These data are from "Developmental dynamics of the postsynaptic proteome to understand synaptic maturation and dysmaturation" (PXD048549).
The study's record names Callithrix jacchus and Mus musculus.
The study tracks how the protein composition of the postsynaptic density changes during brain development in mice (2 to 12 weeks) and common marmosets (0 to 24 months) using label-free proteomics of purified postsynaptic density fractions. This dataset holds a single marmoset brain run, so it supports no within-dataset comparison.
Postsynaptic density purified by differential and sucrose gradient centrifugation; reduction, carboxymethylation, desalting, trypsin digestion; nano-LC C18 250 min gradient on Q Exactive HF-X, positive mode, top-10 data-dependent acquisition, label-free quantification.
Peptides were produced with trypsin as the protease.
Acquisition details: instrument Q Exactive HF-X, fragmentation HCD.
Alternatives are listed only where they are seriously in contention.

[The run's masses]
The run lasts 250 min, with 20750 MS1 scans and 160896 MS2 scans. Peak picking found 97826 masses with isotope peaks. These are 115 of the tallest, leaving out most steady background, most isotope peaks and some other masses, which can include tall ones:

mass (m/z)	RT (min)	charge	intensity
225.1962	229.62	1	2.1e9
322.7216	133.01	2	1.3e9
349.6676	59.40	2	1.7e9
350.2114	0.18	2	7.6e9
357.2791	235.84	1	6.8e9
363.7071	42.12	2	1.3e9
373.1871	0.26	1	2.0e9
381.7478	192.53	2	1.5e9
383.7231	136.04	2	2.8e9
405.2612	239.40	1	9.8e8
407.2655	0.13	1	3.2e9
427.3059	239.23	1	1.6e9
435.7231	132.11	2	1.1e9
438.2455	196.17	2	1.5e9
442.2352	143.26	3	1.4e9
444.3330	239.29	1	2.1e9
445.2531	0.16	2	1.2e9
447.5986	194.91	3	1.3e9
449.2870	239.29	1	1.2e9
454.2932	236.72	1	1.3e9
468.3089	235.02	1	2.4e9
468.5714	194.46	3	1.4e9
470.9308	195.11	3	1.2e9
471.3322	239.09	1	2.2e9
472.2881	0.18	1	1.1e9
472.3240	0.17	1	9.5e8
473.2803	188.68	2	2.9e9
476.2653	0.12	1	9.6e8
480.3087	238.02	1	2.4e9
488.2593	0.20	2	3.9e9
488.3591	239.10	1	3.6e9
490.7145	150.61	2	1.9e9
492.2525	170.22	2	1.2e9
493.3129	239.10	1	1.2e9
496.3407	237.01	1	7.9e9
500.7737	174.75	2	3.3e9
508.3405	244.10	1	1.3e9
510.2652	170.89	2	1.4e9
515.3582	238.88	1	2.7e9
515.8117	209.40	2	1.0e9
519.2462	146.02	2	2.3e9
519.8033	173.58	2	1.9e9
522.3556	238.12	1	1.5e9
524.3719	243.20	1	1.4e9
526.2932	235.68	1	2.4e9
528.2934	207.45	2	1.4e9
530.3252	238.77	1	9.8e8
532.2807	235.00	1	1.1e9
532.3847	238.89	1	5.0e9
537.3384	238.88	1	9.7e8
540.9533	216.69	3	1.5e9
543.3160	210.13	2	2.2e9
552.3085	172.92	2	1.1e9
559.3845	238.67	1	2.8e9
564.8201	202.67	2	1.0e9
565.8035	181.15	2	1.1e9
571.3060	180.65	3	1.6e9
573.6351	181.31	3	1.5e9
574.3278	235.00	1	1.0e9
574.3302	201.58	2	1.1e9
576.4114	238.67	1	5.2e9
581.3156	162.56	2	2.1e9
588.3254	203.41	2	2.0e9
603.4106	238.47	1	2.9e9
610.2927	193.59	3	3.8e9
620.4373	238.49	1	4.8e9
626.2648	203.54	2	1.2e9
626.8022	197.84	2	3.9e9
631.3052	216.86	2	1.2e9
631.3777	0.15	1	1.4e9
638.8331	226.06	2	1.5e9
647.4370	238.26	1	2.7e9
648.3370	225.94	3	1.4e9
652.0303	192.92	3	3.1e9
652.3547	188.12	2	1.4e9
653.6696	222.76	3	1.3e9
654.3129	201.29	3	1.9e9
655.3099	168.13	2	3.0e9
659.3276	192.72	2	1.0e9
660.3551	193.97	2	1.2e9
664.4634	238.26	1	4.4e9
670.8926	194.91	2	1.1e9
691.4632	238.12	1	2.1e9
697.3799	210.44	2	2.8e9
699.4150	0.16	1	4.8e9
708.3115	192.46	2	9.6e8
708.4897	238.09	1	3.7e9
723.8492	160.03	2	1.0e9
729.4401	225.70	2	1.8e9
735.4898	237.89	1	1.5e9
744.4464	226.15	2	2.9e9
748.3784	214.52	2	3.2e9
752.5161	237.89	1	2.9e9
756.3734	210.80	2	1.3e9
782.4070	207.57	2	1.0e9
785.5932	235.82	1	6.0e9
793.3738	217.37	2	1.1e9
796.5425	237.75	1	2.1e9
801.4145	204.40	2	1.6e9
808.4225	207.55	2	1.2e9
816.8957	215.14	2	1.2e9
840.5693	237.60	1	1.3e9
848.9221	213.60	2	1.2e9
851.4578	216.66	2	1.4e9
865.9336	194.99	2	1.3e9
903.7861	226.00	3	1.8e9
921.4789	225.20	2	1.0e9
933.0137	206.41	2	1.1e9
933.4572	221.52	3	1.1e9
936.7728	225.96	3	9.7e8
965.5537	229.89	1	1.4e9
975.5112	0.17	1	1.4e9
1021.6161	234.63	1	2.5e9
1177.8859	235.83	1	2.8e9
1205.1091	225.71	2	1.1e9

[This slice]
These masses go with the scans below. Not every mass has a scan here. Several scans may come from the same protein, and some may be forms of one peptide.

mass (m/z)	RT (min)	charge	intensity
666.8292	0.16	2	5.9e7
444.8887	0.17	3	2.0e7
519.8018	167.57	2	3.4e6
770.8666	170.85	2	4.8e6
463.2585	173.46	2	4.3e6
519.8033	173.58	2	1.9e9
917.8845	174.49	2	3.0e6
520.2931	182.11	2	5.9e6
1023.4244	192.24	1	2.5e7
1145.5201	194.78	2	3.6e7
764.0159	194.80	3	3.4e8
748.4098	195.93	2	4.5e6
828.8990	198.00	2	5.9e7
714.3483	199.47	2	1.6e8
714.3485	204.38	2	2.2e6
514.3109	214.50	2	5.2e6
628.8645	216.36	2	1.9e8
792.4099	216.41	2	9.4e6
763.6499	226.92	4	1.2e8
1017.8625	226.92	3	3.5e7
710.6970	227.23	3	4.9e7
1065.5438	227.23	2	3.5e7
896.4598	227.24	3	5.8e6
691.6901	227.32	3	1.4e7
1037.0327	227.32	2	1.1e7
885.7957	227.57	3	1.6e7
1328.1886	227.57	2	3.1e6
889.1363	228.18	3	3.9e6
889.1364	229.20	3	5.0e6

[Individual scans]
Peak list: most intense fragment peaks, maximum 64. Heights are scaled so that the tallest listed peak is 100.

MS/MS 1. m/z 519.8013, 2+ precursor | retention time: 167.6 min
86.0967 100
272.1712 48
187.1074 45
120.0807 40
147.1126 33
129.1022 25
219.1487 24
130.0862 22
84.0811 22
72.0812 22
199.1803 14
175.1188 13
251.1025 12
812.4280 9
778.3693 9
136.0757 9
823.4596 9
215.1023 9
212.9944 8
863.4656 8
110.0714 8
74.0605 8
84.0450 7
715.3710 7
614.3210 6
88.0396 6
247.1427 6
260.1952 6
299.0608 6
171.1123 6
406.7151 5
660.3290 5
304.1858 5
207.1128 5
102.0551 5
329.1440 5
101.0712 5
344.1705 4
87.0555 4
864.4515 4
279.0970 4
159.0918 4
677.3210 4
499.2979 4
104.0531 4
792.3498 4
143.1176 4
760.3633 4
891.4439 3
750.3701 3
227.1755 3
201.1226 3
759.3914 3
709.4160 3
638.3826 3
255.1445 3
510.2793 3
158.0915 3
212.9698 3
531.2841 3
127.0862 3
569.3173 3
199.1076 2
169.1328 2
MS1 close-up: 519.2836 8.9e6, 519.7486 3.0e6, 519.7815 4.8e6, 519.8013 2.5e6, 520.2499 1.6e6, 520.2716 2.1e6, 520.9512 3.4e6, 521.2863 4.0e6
Fragment matches: 74.0605 (immonium T), 86.0967 (immonium L/I), 87.0555 (immonium N), 88.0396 (immonium D), 158.0915 (y1-NH3+), 175.1188 (y1+), 199.1803 (a2+), 227.1755 (b2+), 255.1445 (y2-NH3+), 272.1712 (y2+), 406.7151 (y7++), 499.2979 (y4+), 614.3210 (y5+), 715.3710 (y6+), 812.4280 (y7+)
Best candidate: LLPTDNLPR (very high)

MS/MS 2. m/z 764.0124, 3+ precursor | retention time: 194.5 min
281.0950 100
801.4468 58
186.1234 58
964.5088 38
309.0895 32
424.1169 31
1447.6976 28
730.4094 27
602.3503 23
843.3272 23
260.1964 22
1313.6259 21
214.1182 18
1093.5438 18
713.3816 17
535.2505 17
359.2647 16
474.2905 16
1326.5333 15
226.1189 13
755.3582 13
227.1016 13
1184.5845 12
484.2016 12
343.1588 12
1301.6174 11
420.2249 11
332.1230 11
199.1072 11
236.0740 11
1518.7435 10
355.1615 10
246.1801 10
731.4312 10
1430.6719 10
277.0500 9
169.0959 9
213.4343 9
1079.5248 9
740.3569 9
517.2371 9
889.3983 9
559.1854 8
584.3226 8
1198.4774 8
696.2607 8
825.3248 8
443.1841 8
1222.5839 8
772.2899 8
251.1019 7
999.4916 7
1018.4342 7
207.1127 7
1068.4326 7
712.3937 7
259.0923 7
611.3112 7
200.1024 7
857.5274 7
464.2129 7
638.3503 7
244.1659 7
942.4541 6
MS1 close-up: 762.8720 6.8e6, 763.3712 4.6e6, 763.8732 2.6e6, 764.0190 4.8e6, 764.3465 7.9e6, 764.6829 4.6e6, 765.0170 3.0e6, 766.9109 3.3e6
Fragment matches: 169.0959 (internal AP), 186.1234 (internal GK), 200.1024 (internal AQ), 226.1189 (internal APG), 259.0923 (internal EE), 260.1964 (y2+), 277.0500 (internal C[Carboxymethyl]D), 281.0950 (a2+), 309.0895 (b2+), 343.1588 (internal QDV), 355.1615 (internal PGAE), 359.2647 (y3+), 420.2249 (internal YGKA), 424.1169 (b3+), 443.1841 (internal AQQD), 464.2129 (internal DYGK), 474.2905 (y4+), 484.2016 (internal PGAEE), 602.3503 (y5+), 712.3937 (y6-H2O+), 713.3816 (y6-NH3+), 730.4094 (y6+), 772.2899 (b6+), 801.4468 (y7+), 825.3248 (b7-H2O+), 843.3272 (b7+), 964.5088 (y8+), 1068.4326 (b10+), 1093.5438 (y9+), 1222.5839 (y10+), 1326.5333 (b12+), 1430.6719 (y13-NH3+), 1447.6976 (y13+), 1518.7435 (y14+)
Best candidate: FC[Carboxymethyl]DYGKAPGAEEYAQQDVLK (high)

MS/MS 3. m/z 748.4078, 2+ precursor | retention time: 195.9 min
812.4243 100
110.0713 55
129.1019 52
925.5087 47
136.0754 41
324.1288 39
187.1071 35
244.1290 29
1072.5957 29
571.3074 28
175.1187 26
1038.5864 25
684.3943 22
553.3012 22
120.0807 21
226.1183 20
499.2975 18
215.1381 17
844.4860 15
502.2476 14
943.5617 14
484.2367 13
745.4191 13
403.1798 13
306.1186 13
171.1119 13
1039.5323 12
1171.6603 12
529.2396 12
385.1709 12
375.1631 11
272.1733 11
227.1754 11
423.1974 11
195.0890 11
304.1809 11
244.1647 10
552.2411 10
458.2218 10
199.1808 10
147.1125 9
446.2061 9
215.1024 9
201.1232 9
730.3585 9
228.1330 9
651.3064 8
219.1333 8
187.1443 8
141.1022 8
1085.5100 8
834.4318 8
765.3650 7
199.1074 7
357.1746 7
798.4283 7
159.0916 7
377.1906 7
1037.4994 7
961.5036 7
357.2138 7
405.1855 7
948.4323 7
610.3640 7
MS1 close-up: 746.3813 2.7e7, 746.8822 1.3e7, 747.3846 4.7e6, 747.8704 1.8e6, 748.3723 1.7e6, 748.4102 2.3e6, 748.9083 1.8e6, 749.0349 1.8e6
Against scan 1, the neutral mass is about 457.21 Da heavier. Recurring here: that scan's y1+, y2+, y4+ and y7+. Shifted by that mass: scan 1's b2+ to 684.3943 (b6+ here).
Fragment matches: 175.1187 (y1+), 187.1071 (a2+), 215.1024 (b2+), 272.1733 (y2+), 357.2138 (internal DKL), 458.2218 (b4+), 499.2975 (y4+), 553.3012 (b5-H2O+), 571.3074 (b5+), 684.3943 (b6+), 812.4243 (y7+), 925.5087 (y8+), 1038.5864 (y9+)
Best candidate: DVDKLLPTDNLPR (very high)

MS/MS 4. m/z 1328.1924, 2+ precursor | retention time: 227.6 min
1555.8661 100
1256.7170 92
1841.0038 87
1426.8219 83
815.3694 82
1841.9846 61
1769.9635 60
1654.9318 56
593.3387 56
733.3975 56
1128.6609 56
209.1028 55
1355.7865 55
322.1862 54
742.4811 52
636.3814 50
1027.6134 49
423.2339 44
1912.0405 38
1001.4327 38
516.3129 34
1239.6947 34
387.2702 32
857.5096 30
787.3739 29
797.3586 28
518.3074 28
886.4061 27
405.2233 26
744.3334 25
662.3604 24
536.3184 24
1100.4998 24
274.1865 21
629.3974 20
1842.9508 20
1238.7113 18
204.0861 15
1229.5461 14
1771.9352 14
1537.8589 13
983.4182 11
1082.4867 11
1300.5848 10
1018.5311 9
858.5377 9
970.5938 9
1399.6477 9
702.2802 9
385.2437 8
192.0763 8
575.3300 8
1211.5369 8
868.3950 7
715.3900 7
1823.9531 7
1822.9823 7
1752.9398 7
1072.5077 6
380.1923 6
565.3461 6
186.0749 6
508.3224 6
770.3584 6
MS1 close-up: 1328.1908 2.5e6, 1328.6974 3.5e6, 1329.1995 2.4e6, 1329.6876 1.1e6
Fragment matches: 209.1028 (b2+), 274.1865 (y2+), 322.1862 (b3+), 385.2437 (internal ITLG), 387.2702 (y3+), 405.2233 (b4-H2O+), 423.2339 (b4+), 508.3224 (a5+), 516.3129 (y4+), 518.3074 (b5-H2O+), 536.3184 (b5+), 565.3461 (a6+), 575.3300 (b6-H2O+), 593.3387 (b6+), 629.3974 (y5+), 742.4811 (y6+), 744.3334 (b7+), 787.3739 (a8+), 797.3586 (b8-H2O+), 815.3694 (b8+), 857.5096 (y7+), 868.3950 (b9-H2O+), 886.4061 (b9+), 970.5938 (y8+), 983.4182 (b10-H2O+), 1001.4327 (b10+), 1027.6134 (y9+), 1072.5077 (a11+), 1082.4867 (b11-H2O+), 1100.4998 (b11+), 1128.6609 (y10+), 1211.5369 (b12-H2O+), 1229.5461 (b12+), 1238.7113 (y11-H2O+), 1239.6947 (y11-NH3+), 1256.7170 (y11+), 1300.5848 (b13+), 1355.7865 (y12+), 1399.6477 (b14+), 1426.8219 (y13+), 1537.8589 (y14-H2O+), 1555.8661 (y14+), 1654.9318 (y15+), 1752.9398 (y16-NH3+), 1769.9635 (y16+), 1822.9823 (y17-H2O+), 1841.0038 (y17+), 1912.0405 (y18+)
Best candidate: AHITLGC[Trioxidation]AADVEAVQTGLDLLEIVR (high)

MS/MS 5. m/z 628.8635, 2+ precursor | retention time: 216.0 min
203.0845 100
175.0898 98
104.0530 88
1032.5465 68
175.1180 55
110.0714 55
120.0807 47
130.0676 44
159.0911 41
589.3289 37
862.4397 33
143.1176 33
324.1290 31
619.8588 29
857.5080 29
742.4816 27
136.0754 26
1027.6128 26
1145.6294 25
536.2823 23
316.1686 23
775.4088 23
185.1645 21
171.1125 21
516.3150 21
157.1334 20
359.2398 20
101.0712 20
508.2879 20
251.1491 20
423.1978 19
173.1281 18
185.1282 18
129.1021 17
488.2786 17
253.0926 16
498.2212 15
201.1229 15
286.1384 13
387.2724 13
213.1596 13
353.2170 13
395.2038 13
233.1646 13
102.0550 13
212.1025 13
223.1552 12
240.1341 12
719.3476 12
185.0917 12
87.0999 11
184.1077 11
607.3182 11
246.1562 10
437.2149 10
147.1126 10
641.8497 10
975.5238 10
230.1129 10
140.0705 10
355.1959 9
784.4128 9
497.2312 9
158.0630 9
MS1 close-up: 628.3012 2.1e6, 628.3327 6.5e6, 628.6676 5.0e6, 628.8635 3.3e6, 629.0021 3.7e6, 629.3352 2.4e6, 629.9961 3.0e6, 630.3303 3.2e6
Compared with scan 4, this peptide measures about 1398.66 Da lighter. Shared peaks include scan 4's y3+, y4+, y6+, y7+ and y9+.
Fragment matches: 101.0712 (a1+), 102.0550 (immonium E), 175.1180 (y1+), 212.1025 (b2-H2O+), 230.1129 (b2+), 387.2724 (y3+), 497.2312 (b5-H2O+), 498.2212 (b5-NH3+), 516.3150 (y4+), 619.8588 (precursor-H2O++), 742.4816 (y6+), 857.5080 (y7+), 1027.6128 (y9+)
Best candidate: QTGLDLLEIVR (very high)

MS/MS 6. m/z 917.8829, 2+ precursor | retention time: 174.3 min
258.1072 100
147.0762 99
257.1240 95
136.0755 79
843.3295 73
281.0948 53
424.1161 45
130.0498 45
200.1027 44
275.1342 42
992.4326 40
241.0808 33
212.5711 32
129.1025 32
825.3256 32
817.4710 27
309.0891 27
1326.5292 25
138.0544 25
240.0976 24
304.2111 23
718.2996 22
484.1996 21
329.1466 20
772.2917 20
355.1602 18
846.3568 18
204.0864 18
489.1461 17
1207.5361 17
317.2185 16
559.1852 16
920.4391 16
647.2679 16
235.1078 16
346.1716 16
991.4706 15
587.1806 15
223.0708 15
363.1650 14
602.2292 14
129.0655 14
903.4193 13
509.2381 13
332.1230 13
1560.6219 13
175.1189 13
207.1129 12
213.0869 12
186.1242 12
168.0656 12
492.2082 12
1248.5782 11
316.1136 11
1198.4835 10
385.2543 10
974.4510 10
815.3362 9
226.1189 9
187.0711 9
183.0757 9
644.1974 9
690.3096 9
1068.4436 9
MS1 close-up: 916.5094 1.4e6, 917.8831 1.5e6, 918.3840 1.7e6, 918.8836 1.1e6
Compared with scan 2, this peptide measures about 455.26 Da lighter. Shared peaks include that scan's b2+, b3+, b6+, b7+, b10+ and b12+. Moved by the same mass: scan 2's y8+ to 509.2381 (y4+ here), y13+ to 992.4326 (y9+ here).
Fragment matches: 129.0655 (y1-H2O+), 130.0498 (y1-NH3+), 136.0755 (immonium Y), 147.0762 (y1+), 186.1242 (internal GK), 200.1027 (internal AQ), 207.1129 (internal YA-CO), 226.1189 (internal APG), 235.1078 (internal YA), 257.1240 (y2-H2O+), 258.1072 (y2-NH3+), 275.1342 (y2+), 281.0948 (a2+), 309.0891 (b2+), 329.1466 (y3-NH3+), 346.1716 (y3+), 355.1602 (internal PGAE), 363.1650 (internal YAQ), 424.1161 (b3+), 484.1996 (internal PGAEE), 492.2082 (y4-NH3+), 509.2381 (y4+), 559.1852 (a4+), 587.1806 (b4+), 644.1974 (b5+), 647.2679 (internal PGAEEY), 772.2917 (b6+), 815.3362 (a7+), 825.3256 (b7-H2O+), 843.3295 (b7+), 992.4326 (y9+), 1068.4436 (b10+), 1248.5782 (y12+), 1326.5292 (b12+), 1560.6219 (b14+)
Best candidate: FC[Carboxymethyl]DYGKAPGAEEYAQQ (very high)

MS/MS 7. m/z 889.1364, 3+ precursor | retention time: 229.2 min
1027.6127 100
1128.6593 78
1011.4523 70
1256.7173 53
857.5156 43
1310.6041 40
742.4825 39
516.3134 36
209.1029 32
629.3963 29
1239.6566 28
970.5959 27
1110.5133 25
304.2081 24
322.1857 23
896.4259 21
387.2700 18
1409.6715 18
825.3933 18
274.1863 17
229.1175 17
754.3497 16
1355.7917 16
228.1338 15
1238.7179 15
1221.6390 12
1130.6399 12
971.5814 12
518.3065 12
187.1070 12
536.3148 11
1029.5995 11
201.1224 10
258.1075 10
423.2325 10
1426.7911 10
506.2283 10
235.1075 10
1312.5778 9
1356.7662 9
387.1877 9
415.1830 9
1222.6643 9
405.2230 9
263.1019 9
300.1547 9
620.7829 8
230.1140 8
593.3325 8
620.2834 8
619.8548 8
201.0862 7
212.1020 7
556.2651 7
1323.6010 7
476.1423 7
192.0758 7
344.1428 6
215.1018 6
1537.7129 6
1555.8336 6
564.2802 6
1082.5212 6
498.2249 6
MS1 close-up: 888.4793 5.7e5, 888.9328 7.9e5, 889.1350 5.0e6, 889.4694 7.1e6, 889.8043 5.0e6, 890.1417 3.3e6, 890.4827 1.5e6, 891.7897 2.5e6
Against scan 4, this peptide measures about 10.02 Da heavier. Recurring here: that scan's y5+, y6+, y7+, y8+, y9+, y10+, y11+ and y12+. Shifted by that mass: that scan's b7+ to 754.3497, b8+ to 825.3933, b9+ to 896.4259, b10+ to 1011.4523, b11+ to 1110.5133.
Fragment matches: 187.1070 (internal DV-CO), 201.0862 (internal EA), 201.1224 (internal VE-CO), 209.1029 (b2+), 212.1020 (internal QT-H2O), 215.1018 (internal DV), 228.1338 (internal VQ), 229.1175 (internal VE), 230.1140 (internal QT), 258.1075 (internal AAD), 274.1863 (y2+), 300.1547 (internal VEA), 322.1857 (b3+), 344.1428 (internal DVE), 387.1877 (internal TGLD), 387.2700 (y3+), 405.2230 (b4-H2O+), 415.1830 (internal ADVE), 423.2325 (b4+), 506.2283 (b10++), 516.3134 (y4+), 518.3065 (b5-H2O+), 536.3148 (b5+), 593.3325 (b6+), 619.8548 (y11-H2O++), 620.2834 (b12++), 620.7829 (b12++ isotope), 629.3963 (y5+), 742.4825 (y6+), 754.3497 (b7+), 825.3933 (b8+), 857.5156 (y7+), 896.4259 (b9+), 970.5959 (y8+), 1011.4523 (b10+), 1027.6127 (y9+), 1082.5212 (a11+), 1110.5133 (b11+), 1128.6593 (y10+), 1238.7179 (y11-H2O+), 1256.7173 (y11+), 1310.6041 (b13+), 1355.7917 (y12+), 1409.6715 (b14+), 1537.7129 (b15+)
Best candidate: AHITLGC[Carboxymethyl]AADVEAVQTGLDLLEIVR (very high)

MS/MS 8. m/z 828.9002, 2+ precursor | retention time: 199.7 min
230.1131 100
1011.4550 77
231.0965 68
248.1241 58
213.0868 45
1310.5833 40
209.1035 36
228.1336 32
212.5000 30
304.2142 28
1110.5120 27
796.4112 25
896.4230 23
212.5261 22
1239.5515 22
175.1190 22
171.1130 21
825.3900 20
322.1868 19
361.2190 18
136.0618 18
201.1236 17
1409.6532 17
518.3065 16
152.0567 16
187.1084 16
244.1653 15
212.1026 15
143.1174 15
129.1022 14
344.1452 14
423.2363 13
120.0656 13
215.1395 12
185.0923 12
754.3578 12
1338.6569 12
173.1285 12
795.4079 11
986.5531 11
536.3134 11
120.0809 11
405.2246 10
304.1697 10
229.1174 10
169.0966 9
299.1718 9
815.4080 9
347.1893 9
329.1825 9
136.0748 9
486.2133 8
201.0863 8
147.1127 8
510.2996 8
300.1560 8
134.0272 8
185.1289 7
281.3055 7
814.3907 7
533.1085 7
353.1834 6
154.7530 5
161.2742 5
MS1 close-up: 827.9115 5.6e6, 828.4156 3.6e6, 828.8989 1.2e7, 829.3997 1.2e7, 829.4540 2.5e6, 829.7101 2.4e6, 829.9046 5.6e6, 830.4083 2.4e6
Relative to scan 7, the neutral mass is about 1008.60 Da lighter. Recurring here: scan 7's b5+, b7+, b8+, b9+, b10+, b11+, b13+ and b14+. Moved by the same mass: scan 7's y12+ to 347.1893 (y3+ here).
Fragment matches: 120.0656 (y1+), 143.1174 (internal LG-CO), 171.1130 (internal LG), 201.0863 (internal EA), 201.1236 (internal VE-CO), 209.1035 (b2+), 215.1395 (internal IT), 228.1336 (internal VQ), 229.1174 (internal VE), 230.1131 (y2-H2O+), 231.0965 (y2-NH3+), 248.1241 (y2+), 299.1718 (internal AVQ), 300.1560 (internal VEA), 322.1868 (b3+), 329.1825 (y3-H2O+), 344.1452 (internal DVE), 347.1893 (y3+), 405.2246 (b4-H2O+), 423.2363 (b4+), 518.3065 (b5-H2O+), 536.3134 (b5+), 754.3578 (b7+), 814.3907 (y8-H2O+), 825.3900 (b8+), 896.4230 (b9+), 1011.4550 (b10+), 1110.5120 (b11+), 1239.5515 (b12+), 1310.5833 (b13+), 1409.6532 (b14+)
Best candidate: AHITLGC[Carboxymethyl]AADVEAVQT (very high)

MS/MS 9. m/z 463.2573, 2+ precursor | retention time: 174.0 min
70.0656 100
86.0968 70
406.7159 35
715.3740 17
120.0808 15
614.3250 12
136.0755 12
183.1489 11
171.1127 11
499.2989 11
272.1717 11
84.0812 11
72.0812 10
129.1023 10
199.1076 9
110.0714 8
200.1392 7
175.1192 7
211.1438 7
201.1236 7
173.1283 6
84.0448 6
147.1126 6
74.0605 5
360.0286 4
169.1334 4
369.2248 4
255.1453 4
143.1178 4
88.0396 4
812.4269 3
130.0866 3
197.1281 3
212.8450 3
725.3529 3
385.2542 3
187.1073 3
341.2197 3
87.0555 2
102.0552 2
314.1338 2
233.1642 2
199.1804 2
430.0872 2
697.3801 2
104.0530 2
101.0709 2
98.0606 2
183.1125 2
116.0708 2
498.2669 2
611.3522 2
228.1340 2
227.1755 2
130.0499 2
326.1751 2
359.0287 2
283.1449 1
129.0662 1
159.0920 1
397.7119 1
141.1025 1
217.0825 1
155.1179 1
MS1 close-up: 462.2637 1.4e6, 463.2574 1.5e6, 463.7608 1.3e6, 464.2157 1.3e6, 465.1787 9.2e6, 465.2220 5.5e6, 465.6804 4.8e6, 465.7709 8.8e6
Compared with scan 1, this peptide measures about 113.09 Da lighter. Shared peaks include scan 1's y1+, y2+, y4+, y5+, y6+, y7+ and y7++.
Fragment matches: 70.0656 (immonium P), 74.0605 (immonium T), 86.0968 (immonium L/I), 87.0555 (immonium N), 88.0396 (immonium D), 171.1127 (internal PT-CO), 175.1192 (y1+), 183.1489 (a2+), 199.1076 (internal PT), 200.1392 (internal NL-CO), 211.1438 (b2+), 217.0825 (internal TD), 228.1340 (internal NL), 255.1453 (y2-NH3+), 272.1717 (y2+), 314.1338 (internal PTD), 385.2542 (y3+), 397.7119 (y7-H2O++), 406.7159 (y7++), 499.2989 (y4+), 614.3250 (y5+), 715.3740 (y6+), 812.4269 (y7+)
Best candidate: LPTDNLPR (very high)

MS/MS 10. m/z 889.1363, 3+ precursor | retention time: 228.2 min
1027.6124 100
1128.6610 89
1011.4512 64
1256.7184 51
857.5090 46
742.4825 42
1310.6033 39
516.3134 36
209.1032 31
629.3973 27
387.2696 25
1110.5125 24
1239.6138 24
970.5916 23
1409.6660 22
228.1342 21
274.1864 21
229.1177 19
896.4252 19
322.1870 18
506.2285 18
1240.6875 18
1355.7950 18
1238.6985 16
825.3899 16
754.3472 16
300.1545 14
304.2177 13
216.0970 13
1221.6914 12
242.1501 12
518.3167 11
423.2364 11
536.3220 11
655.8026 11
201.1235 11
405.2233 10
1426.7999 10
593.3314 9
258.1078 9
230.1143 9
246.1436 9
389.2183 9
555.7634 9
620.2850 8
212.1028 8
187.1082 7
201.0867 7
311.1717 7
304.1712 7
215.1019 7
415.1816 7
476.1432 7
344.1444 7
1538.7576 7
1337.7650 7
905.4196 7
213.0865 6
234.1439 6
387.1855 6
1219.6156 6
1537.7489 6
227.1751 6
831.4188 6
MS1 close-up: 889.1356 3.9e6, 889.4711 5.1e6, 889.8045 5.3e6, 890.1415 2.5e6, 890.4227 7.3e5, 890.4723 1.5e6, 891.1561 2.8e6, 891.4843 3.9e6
Same precursor as scan 7. Recurring here: scan 7's y5+, y6+, y7+, y8+, y9+, y10+, y11+ and y12+.
Fragment matches: 187.1082 (internal DV-CO), 201.0867 (internal EA), 201.1235 (internal VE-CO), 209.1032 (b2+), 212.1028 (internal QT-H2O), 215.1019 (internal DV), 227.1751 (internal LL), 228.1342 (internal VQ), 229.1177 (internal VE), 230.1143 (internal QT), 258.1078 (internal AAD), 274.1864 (y2+), 300.1545 (internal VEA), 304.1712 (b3-H2O+), 322.1870 (b3+), 344.1444 (internal DVE), 387.1855 (internal TGLD), 387.2696 (y3+), 405.2233 (b4-H2O+), 415.1816 (internal ADVE), 423.2364 (b4+), 506.2285 (b10++), 516.3134 (y4+), 518.3167 (b5-H2O+), 536.3220 (b5+), 555.7634 (b11++), 593.3314 (b6+), 620.2850 (b12++), 629.3973 (y5+), 655.8026 (b13++), 742.4825 (y6+), 754.3472 (b7+), 825.3899 (b8+), 857.5090 (y7+), 896.4252 (b9+), 970.5916 (y8+), 1011.4512 (b10+), 1027.6124 (y9+), 1110.5125 (b11+), 1128.6610 (y10+), 1238.6985 (y11-H2O+), 1256.7184 (y11+), 1310.6033 (b13+), 1337.7650 (y12-H2O+), 1355.7950 (y12+), 1409.6660 (b14+), 1426.7999 (y13+), 1537.7489 (b15+), 1538.7576 (b15+ isotope)
Best candidate: AHITLGC[Carboxymethyl]AADVEAVQTGLDLLEIVR (very high)

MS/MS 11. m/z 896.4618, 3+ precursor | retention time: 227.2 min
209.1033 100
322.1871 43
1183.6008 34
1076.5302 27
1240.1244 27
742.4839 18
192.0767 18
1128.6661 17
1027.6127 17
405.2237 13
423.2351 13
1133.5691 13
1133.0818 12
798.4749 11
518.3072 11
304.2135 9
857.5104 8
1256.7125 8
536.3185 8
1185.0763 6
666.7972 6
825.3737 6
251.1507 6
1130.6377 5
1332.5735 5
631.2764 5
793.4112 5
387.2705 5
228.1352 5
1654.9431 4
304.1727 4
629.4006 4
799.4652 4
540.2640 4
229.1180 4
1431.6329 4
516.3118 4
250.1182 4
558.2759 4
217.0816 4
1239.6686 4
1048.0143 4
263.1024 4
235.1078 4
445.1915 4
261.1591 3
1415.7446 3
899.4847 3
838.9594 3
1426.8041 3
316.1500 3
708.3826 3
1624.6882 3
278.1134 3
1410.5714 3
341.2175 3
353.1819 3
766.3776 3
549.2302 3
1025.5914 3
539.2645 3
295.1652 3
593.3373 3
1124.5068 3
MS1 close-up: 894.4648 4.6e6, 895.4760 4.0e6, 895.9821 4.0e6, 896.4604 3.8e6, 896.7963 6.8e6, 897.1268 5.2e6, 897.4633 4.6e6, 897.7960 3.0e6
Compared with scan 7, the neutral mass is about 21.98 Da heavier. Recurring here: scan 7's y3+, y4+, y5+, y6+, y7+, y9+, y10+ and y11+. Shifted by that mass, divided by the ion's charge: that scan's b12++ to 631.2764, b13+ to 1332.5735, b14+ to 1431.6329.
Fragment matches: 209.1033 (b2+), 228.1352 (internal VQ), 229.1180 (internal VE), 251.1507 (internal HI), 304.1727 (b3-H2O+), 322.1871 (b3+), 387.2705 (y3+), 405.2237 (b4-H2O+), 423.2351 (b4+), 516.3118 (y4+), 518.3072 (b5-H2O+), 536.3185 (b5+), 593.3373 (b6+), 629.4006 (y5+), 631.2764 (b12++), 666.7972 (b13++), 742.4839 (y6+), 857.5104 (y7+), 1027.6127 (y9+), 1048.0143 (y19++), 1076.5302 (y20++), 1128.6661 (y10+), 1133.0818 (y21++), 1183.6008 (y22++), 1240.1244 (y23++), 1256.7125 (y11+), 1332.5735 (b13+), 1426.8041 (y13+), 1431.6329 (b14+), 1654.9431 (y15+)
Best candidate: AHITLGC[Carboxymethyl]AADVEAVQTGLDLLEIVR with a sodium ion in place of a proton (+21.982 Da); the site is not settled (high)

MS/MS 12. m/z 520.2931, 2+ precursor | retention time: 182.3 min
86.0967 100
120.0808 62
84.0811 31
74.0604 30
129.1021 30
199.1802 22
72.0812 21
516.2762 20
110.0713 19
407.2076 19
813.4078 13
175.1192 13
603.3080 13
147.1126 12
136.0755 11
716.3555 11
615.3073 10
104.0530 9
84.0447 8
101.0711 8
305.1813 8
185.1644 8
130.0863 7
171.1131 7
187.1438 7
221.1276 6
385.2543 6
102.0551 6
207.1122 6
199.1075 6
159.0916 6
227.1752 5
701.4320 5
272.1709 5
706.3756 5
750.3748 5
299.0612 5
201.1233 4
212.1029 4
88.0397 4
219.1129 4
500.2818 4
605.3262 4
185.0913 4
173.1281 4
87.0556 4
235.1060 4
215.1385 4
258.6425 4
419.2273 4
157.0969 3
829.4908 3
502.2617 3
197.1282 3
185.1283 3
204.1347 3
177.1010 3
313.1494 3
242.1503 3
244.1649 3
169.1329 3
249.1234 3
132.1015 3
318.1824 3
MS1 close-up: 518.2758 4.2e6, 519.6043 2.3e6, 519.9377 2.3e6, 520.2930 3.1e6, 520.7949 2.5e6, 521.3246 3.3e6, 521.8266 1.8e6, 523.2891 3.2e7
Relative to scan 1, this peptide measures about 0.98 Da heavier. Shared peaks include scan 1's b2+, y1+ and y2+. Shifted by that mass, divided by the ion's charge: that scan's y4+ to 500.2818, y5+ to 615.3073, y6+ to 716.3555, y7+ to 813.4078, y7++ to 407.2076.
Fragment matches: 74.0604 (immonium T), 86.0967 (immonium L/I), 88.0397 (immonium D), 175.1192 (y1+), 199.1802 (a2+), 227.1752 (b2+), 272.1709 (y2+), 385.2543 (y3+), 407.2076 (y7++), 500.2818 (y4+), 615.3073 (y5+), 716.3555 (y6+), 813.4078 (y7+)
Best candidate: LLPTDN[Deamidated]LPR (very high)

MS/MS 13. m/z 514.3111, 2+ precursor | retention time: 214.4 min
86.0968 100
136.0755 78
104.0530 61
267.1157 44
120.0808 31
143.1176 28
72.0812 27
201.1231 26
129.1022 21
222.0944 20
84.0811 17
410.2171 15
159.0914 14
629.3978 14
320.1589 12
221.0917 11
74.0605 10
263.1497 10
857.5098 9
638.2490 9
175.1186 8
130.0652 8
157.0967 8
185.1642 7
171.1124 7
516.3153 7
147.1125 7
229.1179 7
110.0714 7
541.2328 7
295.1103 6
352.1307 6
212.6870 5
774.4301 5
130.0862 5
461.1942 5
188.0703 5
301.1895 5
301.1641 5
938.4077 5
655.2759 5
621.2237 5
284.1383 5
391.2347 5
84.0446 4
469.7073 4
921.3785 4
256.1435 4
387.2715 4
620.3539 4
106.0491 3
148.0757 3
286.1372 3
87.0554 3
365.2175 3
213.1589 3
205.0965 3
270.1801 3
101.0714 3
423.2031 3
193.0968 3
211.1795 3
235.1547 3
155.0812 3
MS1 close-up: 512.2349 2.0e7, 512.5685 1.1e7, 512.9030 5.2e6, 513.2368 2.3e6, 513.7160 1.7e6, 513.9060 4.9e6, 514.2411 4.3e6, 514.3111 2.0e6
Against scan 5, the neutral mass is about 229.10 Da lighter. The peaks in common include that scan's y1+, y3+, y4+ and y7+.
Fragment matches: 72.0812 (immonium V), 84.0446 (immonium E-H2O), 86.0968 (immonium L/I), 143.1176 (a2+), 171.1124 (b2+), 175.1186 (y1+), 286.1372 (b3+), 387.2715 (y3+), 516.3153 (y4+), 629.3978 (y5+), 857.5098 (y7+)
Best candidate: GLDLLEIVR (moderate)

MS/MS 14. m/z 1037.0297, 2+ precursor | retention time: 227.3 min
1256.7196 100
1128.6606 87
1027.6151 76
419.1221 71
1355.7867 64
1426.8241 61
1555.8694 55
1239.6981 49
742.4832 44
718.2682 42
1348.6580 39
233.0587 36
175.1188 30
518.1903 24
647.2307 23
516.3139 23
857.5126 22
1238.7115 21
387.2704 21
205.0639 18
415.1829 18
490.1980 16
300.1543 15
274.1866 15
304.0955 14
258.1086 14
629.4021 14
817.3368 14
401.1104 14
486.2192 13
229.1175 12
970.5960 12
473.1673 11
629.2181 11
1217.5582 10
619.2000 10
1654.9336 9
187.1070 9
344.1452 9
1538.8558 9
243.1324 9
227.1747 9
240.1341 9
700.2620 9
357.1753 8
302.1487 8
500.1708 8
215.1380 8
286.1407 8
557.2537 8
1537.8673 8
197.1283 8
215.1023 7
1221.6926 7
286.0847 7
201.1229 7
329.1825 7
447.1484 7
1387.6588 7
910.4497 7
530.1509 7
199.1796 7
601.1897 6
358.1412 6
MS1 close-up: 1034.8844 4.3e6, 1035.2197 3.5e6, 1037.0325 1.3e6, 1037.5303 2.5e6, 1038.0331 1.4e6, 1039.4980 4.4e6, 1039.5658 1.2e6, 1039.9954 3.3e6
Compared with scan 10, this peptide measures about 592.34 Da lighter. Shared peaks include that scan's y6+, y7+, y8+, y9+, y10+, y11+, y12+ and y13+. Moved by the same mass: that scan's b13+ to 718.2682 (b7+ here), b14+ to 817.3368 (b8+ here).
Fragment matches: 175.1188 (y1+), 187.1070 (internal DV-CO), 199.1796 (internal LL-CO), 201.1229 (internal VE-CO), 205.0639 (a2+), 215.1023 (internal DV), 215.1380 (internal LE-CO), 227.1747 (internal LL), 229.1175 (internal VE), 233.0587 (b2+), 243.1324 (internal LE), 258.1086 (internal AAD), 274.1866 (y2+), 286.0847 (b3-H2O+), 286.1407 (internal ADV), 300.1543 (internal VEA), 304.0955 (b3+), 329.1825 (internal VQT), 344.1452 (internal DVE), 357.1753 (internal AADV), 387.2704 (y3+), 401.1104 (b4-H2O+), 415.1829 (internal ADVE), 419.1221 (b4+), 490.1980 (a5+), 516.3139 (y4+), 518.1903 (b5+), 629.2181 (b6-H2O+), 629.4021 (y5+), 647.2307 (b6+), 700.2620 (b7-H2O+), 718.2682 (b7+), 742.4832 (y6+), 817.3368 (b8+), 857.5126 (y7+), 970.5960 (y8+), 1027.6151 (y9+), 1128.6606 (y10+), 1238.7115 (y11-H2O+), 1239.6981 (y11-NH3+), 1256.7196 (y11+), 1355.7867 (y12+), 1426.8241 (y13+), 1537.8673 (y14-H2O+), 1555.8694 (y14+), 1654.9336 (y15+)
Best candidate: C[Carboxymethyl]AADVEAVQTGLDLLEIVR (very high)

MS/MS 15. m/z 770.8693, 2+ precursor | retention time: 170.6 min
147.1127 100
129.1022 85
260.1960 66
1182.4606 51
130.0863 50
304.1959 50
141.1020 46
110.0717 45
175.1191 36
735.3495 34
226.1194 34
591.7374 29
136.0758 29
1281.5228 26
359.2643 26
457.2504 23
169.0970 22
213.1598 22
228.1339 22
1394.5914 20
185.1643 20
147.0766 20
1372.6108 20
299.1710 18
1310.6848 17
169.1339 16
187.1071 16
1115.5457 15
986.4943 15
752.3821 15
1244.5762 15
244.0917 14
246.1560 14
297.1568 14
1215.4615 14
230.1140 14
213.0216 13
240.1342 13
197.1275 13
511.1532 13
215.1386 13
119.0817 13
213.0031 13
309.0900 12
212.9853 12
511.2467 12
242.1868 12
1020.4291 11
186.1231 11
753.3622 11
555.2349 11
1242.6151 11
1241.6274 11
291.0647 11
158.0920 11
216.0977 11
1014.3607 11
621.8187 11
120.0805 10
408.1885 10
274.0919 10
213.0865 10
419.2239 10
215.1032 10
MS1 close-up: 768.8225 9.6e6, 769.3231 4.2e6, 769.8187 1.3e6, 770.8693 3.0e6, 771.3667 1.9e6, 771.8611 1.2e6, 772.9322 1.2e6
Fragment matches: 129.1022 (y1-H2O+), 130.0863 (y1-NH3+), 136.0758 (immonium Y), 141.1020 (a2+), 147.1127 (y1+), 169.0970 (b2+), 185.1643 (internal VL-CO), 213.1598 (internal VL), 226.1194 (b3+), 242.1868 (y2-H2O+), 260.1960 (y2+), 297.1568 (b4+), 359.2643 (y3+), 408.1885 (b5-H2O+), 555.2349 (b6+), 735.3495 (y13++), 752.3821 (y6+), 986.4943 (y8+), 1115.5457 (y9+), 1182.4606 (b11+), 1244.5762 (y10+), 1281.5228 (b12+), 1372.6108 (y12+)
Best candidate: APGAEEYAQQDVLK with a sodium ion in place of a proton (+21.982 Da) (unlocalised) (high)

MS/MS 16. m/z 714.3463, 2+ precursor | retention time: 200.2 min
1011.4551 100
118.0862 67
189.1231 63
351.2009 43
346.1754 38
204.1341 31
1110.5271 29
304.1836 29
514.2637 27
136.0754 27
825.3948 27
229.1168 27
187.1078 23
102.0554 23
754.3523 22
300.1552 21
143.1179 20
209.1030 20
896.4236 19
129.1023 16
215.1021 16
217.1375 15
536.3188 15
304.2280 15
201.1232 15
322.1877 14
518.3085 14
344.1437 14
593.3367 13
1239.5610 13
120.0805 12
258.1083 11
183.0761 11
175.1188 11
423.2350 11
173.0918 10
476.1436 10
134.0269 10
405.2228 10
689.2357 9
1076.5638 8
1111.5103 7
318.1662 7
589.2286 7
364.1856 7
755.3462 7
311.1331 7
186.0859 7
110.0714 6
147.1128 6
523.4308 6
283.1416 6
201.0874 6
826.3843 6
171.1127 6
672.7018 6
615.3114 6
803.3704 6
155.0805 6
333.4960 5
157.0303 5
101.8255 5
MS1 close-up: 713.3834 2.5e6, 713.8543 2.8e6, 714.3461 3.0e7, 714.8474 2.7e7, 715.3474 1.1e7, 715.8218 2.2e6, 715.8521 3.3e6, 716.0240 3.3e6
Against scan 8, the neutral mass is about 229.11 Da lighter. Recurring here: scan 8's b4+, b5+, b7+, b8+, b9+, b10+, b11+ and b12+. Moved by the same mass: that scan's y3+ to 118.0862 (y1+ here).
Fragment matches: 102.0554 (immonium E), 110.0714 (immonium H), 118.0862 (y1+), 171.1127 (y2-H2O+), 173.0918 (internal EA-CO), 183.0761 (internal EA-H2O), 187.1078 (internal DV-CO), 189.1231 (y2+), 201.0874 (internal EA), 201.1232 (internal VE-CO), 209.1030 (b2+), 215.1021 (internal DV), 229.1168 (internal VE), 258.1083 (internal AAD), 300.1552 (y3-H2O+), 318.1662 (y3+), 322.1877 (b3+), 344.1437 (internal DVE), 405.2228 (b4-H2O+), 423.2350 (b4+), 518.3085 (b5-H2O+), 536.3188 (b5+), 593.3367 (b6+), 754.3523 (b7+), 825.3948 (b8+), 896.4236 (b9+), 1011.4551 (b10+), 1110.5271 (b11+), 1239.5610 (b12+)
Best candidate: AHITLGC[Carboxymethyl]AADVEAV (very high)

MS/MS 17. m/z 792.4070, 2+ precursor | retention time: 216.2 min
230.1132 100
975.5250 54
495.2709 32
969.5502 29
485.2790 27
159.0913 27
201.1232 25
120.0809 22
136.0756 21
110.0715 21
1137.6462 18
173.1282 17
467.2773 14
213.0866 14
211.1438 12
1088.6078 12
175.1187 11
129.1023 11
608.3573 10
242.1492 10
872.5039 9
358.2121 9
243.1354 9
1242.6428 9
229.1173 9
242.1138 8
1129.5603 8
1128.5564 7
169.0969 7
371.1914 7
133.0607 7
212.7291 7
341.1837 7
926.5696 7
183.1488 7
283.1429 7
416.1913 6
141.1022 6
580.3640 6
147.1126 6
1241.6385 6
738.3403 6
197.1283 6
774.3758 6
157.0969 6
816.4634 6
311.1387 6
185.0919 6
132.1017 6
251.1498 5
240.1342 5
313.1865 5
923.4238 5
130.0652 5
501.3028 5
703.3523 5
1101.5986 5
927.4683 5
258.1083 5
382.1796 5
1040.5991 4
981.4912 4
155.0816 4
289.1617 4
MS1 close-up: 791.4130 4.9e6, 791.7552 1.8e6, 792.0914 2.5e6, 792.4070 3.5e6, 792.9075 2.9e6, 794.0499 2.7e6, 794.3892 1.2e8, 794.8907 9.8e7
Fragment matches: 133.0607 (y1+), 159.0913 (immonium W), 201.1232 (a2+), 213.0866 (y2-NH3+), 229.1173 (b2+), 230.1132 (y2+), 416.1913 (y3+), 927.4683 (b8+)
Best candidate: VELSEQQLQLWPN (moderate)

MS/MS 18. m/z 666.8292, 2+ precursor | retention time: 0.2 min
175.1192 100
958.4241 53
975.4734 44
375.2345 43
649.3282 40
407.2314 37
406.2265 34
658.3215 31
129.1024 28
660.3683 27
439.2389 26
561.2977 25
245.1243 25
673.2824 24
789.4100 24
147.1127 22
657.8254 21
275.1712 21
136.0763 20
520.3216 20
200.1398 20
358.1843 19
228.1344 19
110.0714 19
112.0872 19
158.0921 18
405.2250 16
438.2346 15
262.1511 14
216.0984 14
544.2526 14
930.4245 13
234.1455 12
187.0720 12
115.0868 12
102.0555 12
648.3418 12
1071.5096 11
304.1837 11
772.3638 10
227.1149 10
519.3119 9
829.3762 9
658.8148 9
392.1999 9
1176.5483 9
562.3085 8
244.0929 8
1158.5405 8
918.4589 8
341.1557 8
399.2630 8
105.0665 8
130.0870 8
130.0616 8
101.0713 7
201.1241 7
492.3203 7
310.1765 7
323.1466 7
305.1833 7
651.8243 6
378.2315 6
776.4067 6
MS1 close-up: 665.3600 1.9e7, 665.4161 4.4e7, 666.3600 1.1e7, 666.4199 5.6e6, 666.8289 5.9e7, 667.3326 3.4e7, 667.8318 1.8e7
Fragment matches: 102.0555 (immonium E), 112.0872 (immonium R-NH3), 158.0921 (y1-NH3+), 175.1192 (y1+), 187.0720 (internal GE), 201.1241 (internal LS), 245.1243 (y2-NH3+), 262.1511 (y2+), 341.1557 (b4-NH3+), 358.1843 (b4+), 375.2345 (y3+), 544.2526 (b6+), 561.2977 (y5+), 657.8254 (precursor-H2O++), 658.3215 (precursor-NH3++), 660.3683 (y6+), 673.2824 (b7+), 772.3638 (b8+), 789.4100 (y7+), 829.3762 (b9+), 918.4589 (y8+), 930.4245 (a10+), 958.4241 (b10+), 975.4734 (y9+), 1071.5096 (b11+), 1158.5405 (b12+)
Best candidate: GGSRGEEVGELSR (very high)

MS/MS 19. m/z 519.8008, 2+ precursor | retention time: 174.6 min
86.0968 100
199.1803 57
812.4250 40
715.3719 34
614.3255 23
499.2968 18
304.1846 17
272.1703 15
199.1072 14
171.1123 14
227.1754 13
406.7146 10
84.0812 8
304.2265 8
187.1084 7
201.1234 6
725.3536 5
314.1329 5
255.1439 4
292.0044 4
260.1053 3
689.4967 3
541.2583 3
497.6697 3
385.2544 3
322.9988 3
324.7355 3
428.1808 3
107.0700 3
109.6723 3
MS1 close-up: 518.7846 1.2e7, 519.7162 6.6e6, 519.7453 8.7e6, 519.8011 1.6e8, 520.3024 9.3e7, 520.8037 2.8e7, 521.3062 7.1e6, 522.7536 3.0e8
The same precursor as scan 1, but 7 min later. Shared peaks include that scan's b2+, y2+, y4+, y5+, y6+, y7+ and y7++.
Fragment matches: 86.0968 (immonium L/I), 171.1123 (internal PT-CO), 199.1072 (internal PT), 199.1803 (a2+), 227.1754 (b2+), 255.1439 (y2-NH3+), 272.1703 (y2+), 314.1329 (internal PTD), 385.2544 (y3+), 406.7146 (y7++), 499.2968 (y4+), 541.2583 (internal PTDNL), 614.3255 (y5+), 715.3719 (y6+), 812.4250 (y7+)
Best candidate: LLPTDNLPR (very high)

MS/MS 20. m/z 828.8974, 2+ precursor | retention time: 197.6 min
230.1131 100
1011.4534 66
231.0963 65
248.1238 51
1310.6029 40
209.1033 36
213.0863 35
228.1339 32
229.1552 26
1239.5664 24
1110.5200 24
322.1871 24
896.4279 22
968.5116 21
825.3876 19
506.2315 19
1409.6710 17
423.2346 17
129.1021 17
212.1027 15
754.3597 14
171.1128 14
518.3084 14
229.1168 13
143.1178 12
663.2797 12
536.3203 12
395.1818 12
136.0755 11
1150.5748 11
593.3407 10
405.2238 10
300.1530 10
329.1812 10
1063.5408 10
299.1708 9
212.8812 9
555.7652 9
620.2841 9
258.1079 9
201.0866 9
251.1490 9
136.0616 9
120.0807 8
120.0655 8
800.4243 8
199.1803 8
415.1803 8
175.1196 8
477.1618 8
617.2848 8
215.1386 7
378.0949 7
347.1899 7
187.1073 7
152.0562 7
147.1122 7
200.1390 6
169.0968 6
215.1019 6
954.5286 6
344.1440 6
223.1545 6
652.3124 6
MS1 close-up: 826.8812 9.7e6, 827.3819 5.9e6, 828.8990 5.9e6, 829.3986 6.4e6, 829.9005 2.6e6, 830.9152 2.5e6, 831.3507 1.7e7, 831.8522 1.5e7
The same precursor as scan 8, but 2 min earlier. The peaks in common include that scan's b10+, b11+, b12+, b13+, b14+, y1+, y2+ and y3+.
Fragment matches: 120.0655 (y1+), 143.1178 (internal LG-CO), 171.1128 (internal LG), 187.1073 (internal DV-CO), 200.1390 (internal VQ-CO), 201.0866 (internal EA), 209.1033 (b2+), 215.1019 (internal DV), 215.1386 (internal IT), 223.1545 (internal HI-CO), 228.1339 (internal VQ), 229.1168 (internal VE), 230.1131 (y2-H2O+), 231.0963 (y2-NH3+), 248.1238 (y2+), 251.1490 (internal HI), 258.1079 (internal AAD), 299.1708 (internal AVQ), 300.1530 (internal VEA), 322.1871 (b3+), 329.1812 (y3-H2O+), 344.1440 (internal DVE), 347.1899 (y3+), 405.2238 (b4-H2O+), 415.1803 (internal ADVE), 423.2346 (b4+), 506.2315 (b10++), 518.3084 (b5-H2O+), 536.3203 (b5+), 555.7652 (b11++), 593.3407 (b6+), 620.2841 (b12++), 754.3597 (b7+), 825.3876 (b8+), 896.4279 (b9+), 1011.4534 (b10+), 1110.5200 (b11+), 1239.5664 (b12+), 1310.6029 (b13+), 1409.6710 (b14+)
Best candidate: AHITLGC[Carboxymethyl]AADVEAVQT (very high)

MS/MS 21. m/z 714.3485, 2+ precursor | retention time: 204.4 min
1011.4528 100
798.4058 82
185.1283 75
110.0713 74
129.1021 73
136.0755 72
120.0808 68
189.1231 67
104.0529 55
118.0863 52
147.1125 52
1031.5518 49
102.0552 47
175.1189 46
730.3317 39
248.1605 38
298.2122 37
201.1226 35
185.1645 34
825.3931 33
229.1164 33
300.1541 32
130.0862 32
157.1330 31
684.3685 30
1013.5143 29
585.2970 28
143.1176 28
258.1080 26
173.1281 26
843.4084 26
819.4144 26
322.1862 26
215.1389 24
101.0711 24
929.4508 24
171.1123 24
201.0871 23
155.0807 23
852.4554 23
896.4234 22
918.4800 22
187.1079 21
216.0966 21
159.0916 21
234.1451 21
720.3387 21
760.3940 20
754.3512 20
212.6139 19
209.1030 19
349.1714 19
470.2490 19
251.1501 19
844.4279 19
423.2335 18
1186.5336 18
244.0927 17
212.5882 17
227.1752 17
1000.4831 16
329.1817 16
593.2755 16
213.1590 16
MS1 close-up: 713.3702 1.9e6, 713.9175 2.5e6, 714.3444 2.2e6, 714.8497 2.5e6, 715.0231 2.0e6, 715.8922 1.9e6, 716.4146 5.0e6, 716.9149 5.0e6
Same precursor as scan 16, but 4 min later. Recurring here: scan 16's b3+, b4+, b7+, b8+, b9+, b10+, y1+ and y2+.
Fragment matches: 102.0552 (immonium E), 110.0713 (immonium H), 118.0863 (y1+), 171.1123 (y2-H2O+), 189.1231 (y2+), 209.1030 (b2+), 258.1080 (internal AAD), 300.1541 (y3-H2O+), 322.1862 (b3+), 423.2335 (b4+), 754.3512 (b7+), 825.3931 (b8+), 896.4234 (b9+), 1011.4528 (b10+)
Best candidate: AHITLGC[Carboxymethyl]AADVEAV (very high)

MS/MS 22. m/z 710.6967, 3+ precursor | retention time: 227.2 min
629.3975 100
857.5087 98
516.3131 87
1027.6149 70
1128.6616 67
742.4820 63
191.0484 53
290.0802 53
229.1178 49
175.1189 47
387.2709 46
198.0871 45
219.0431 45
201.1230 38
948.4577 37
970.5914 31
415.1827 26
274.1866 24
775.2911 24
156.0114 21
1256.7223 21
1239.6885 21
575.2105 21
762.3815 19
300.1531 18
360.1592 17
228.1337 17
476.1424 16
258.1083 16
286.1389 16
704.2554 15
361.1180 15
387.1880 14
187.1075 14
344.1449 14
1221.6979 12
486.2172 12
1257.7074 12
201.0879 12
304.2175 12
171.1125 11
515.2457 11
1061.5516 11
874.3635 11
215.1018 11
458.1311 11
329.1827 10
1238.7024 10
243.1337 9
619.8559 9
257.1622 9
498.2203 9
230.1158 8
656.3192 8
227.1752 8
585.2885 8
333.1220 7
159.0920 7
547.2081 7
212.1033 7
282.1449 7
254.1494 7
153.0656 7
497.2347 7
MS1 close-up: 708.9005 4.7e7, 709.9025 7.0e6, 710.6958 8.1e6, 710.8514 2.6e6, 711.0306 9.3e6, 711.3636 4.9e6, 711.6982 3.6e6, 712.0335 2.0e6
Compared with scan 14, the neutral mass is about 57.02 Da heavier. Recurring here: scan 14's y4+, y5+, y6+, y7+, y8+, y9+, y10+ and y11+. Shifted by that mass: that scan's b2+ to 290.0802 (b3+ here), b3+ to 361.1180 (b4+ here), b4+ to 476.1424 (b5+ here), b5+ to 575.2105 (b6+ here), b6+ to 704.2554 (b7+ here).
Fragment matches: 171.1125 (internal AV), 175.1189 (y1+), 187.1075 (internal DV-CO), 191.0484 (a2+), 201.0879 (internal EA), 201.1230 (internal VE-CO), 215.1018 (internal DV), 219.0431 (b2+), 227.1752 (internal LL), 228.1337 (internal VQ), 229.1178 (internal VE), 243.1337 (internal LE), 257.1622 (y2-NH3+), 258.1083 (internal AAD), 274.1866 (y2+), 282.1449 (internal VEA-H2O), 286.1389 (internal ADV), 290.0802 (b3+), 300.1531 (internal VEA), 329.1827 (internal VQT), 333.1220 (a4+), 344.1449 (internal DVE), 361.1180 (b4+), 387.1880 (internal TGLD), 387.2709 (y3+), 415.1827 (internal ADVE), 458.1311 (b5-H2O+), 476.1424 (b5+), 516.3131 (y4+), 575.2105 (b6+), 619.8559 (y11-H2O++), 629.3975 (y5+), 704.2554 (b7+), 742.4820 (y6+), 775.2911 (b8+), 857.5087 (y7+), 874.3635 (b9+), 970.5914 (y8+), 1027.6149 (y9+), 1128.6616 (y10+), 1238.7024 (y11-H2O+), 1239.6885 (y11-NH3+), 1256.7223 (y11+)
Best candidate: GC[Carboxymethyl]AADVEAVQTGLDLLEIVR (very high)

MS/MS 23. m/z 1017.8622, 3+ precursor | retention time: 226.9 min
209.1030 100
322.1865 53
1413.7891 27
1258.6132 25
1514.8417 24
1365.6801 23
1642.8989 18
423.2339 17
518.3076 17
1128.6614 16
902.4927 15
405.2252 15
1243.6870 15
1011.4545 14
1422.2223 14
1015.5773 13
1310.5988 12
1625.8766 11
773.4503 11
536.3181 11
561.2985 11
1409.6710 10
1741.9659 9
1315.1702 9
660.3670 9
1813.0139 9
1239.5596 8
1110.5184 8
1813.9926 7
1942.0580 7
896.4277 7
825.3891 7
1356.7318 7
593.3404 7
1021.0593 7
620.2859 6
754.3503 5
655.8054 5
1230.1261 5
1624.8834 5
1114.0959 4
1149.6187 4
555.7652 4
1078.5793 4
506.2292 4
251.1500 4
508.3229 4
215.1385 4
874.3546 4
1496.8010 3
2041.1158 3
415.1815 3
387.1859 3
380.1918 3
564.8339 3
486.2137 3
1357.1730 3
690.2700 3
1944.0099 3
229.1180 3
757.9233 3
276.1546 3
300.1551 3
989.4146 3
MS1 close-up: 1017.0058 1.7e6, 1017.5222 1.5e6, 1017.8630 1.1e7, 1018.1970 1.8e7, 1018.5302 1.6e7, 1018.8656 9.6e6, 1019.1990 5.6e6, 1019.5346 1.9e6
Compared with scan 7, the neutral mass is about 386.18 Da heavier. Shared peaks include scan 7's b8+, b9+, b10+, b10++, b11+, b12++, b13+ and b14+. Moved by the same mass: scan 7's y2+ to 660.3670 (y5+ here), y3+ to 773.4503 (y6+ here), y4+ to 902.4927 (y7+ here), y5+ to 1015.5773 (y8+ here), y6+ to 1128.6614 (y9+ here).
Fragment matches: 209.1030 (b2+), 215.1385 (internal IT), 229.1180 (internal VE), 251.1500 (internal HI), 276.1546 (y2+), 300.1551 (internal VEA), 322.1865 (b3+), 387.1859 (y3-H2O+), 405.2252 (b4-H2O+), 415.1815 (internal ADVE), 423.2339 (b4+), 506.2292 (b10++), 508.3229 (a5+), 518.3076 (b5-H2O+), 536.3181 (b5+), 555.7652 (b11++), 561.2985 (y4+), 564.8339 (y9++), 593.3404 (b6+), 620.2859 (b12++), 655.8054 (b13++), 660.3670 (y5+), 754.3503 (b7+), 757.9233 (y13++), 773.4503 (y6+), 825.3891 (b8+), 896.4277 (b9+), 902.4927 (y7+), 1011.4545 (b10+), 1015.5773 (y8+), 1021.0593 (y18++), 1078.5793 (y19++), 1110.5184 (b11+), 1114.0959 (y20++), 1128.6614 (y9+), 1149.6187 (y21++), 1230.1261 (y22++), 1239.5596 (b12+), 1243.6870 (y10+), 1310.5988 (b13+), 1315.1702 (y24++), 1357.1730 (y25-NH3++), 1409.6710 (b14+), 1413.7891 (y12+), 1514.8417 (y13+), 1624.8834 (y14-H2O+), 1625.8766 (y14-NH3+), 1642.8989 (y14+), 1741.9659 (y15+), 1813.0139 (y16+), 1942.0580 (y17+), 2041.1158 (y18+)
Best candidate: AHITLGC[Carboxymethyl]AADVEAVQTGLDLLEIVREEK (very high)

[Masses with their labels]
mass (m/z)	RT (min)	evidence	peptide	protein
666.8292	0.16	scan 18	GGSRGEEVGELSR	CNP
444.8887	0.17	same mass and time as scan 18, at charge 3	GGSRGEEVGELSR	CNP
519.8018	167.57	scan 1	LLPTDNLPR	CNP
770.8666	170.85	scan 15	APGAEEYAQQDVLK with a sodium ion in place of a proton (+21.982 Da); the site is not settled	CNP
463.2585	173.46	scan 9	LPTDNLPR	CNP
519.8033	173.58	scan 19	LLPTDNLPR	CNP
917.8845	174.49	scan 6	FC[Carboxymethyl]DYGKAPGAEEYAQQ	CNP
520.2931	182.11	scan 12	LLPTDN[Deamidated]LPR	CNP
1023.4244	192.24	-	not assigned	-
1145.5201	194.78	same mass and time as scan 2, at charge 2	FC[Carboxymethyl]DYGKAPGAEEYAQQDVLK	CNP
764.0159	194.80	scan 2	FC[Carboxymethyl]DYGKAPGAEEYAQQDVLK	CNP
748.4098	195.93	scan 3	DVDKLLPTDNLPR	CNP
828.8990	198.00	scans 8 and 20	AHITLGC[Carboxymethyl]AADVEAVQT	CNP
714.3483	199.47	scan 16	AHITLGC[Carboxymethyl]AADVEAV	CNP
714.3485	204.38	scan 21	AHITLGC[Carboxymethyl]AADVEAV	CNP
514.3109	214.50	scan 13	GLDLLEIVR (uncertain)	CNP, if the peptide is right
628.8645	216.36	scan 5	QTGLDLLEIVR	CNP
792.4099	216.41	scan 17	VELSEQQLQLWPN (uncertain)	CNP, if the peptide is right
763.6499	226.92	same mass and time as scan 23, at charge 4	AHITLGC[Carboxymethyl]AADVEAVQTGLDLLEIVREEK	CNP
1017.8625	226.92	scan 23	AHITLGC[Carboxymethyl]AADVEAVQTGLDLLEIVREEK	CNP
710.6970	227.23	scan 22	GC[Carboxymethyl]AADVEAVQTGLDLLEIVR	CNP
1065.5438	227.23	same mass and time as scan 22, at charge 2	GC[Carboxymethyl]AADVEAVQTGLDLLEIVR	CNP
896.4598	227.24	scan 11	AHITLGC[Carboxymethyl]AADVEAVQTGLDLLEIVR with a sodium ion in place of a proton (+21.982 Da); the site is not settled	CNP
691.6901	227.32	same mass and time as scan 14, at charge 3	C[Carboxymethyl]AADVEAVQTGLDLLEIVR	CNP
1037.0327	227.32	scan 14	C[Carboxymethyl]AADVEAVQTGLDLLEIVR	CNP
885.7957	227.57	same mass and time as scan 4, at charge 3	AHITLGC[Trioxidation]AADVEAVQTGLDLLEIVR	CNP
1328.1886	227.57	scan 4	AHITLGC[Trioxidation]AADVEAVQTGLDLLEIVR	CNP
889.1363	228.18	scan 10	AHITLGC[Carboxymethyl]AADVEAVQTGLDLLEIVR	CNP
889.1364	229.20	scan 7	AHITLGC[Carboxymethyl]AADVEAVQTGLDLLEIVR	CNP

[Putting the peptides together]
- Scans 1, 2, 3, 4, 5, 6, 7, 8, 9, 10, 11, 12, 14, 15, 16, 18, 19, 20, 21, 22 and 23: 14 peptides of 2',3'-cyclic-nucleotide 3'-phosphodiesterase (CNP, A0A8I3X301). These scans cover residues 338-357, 395-407 and 411-451 of its 503 residues. Scans 13 and 17 may belong here too.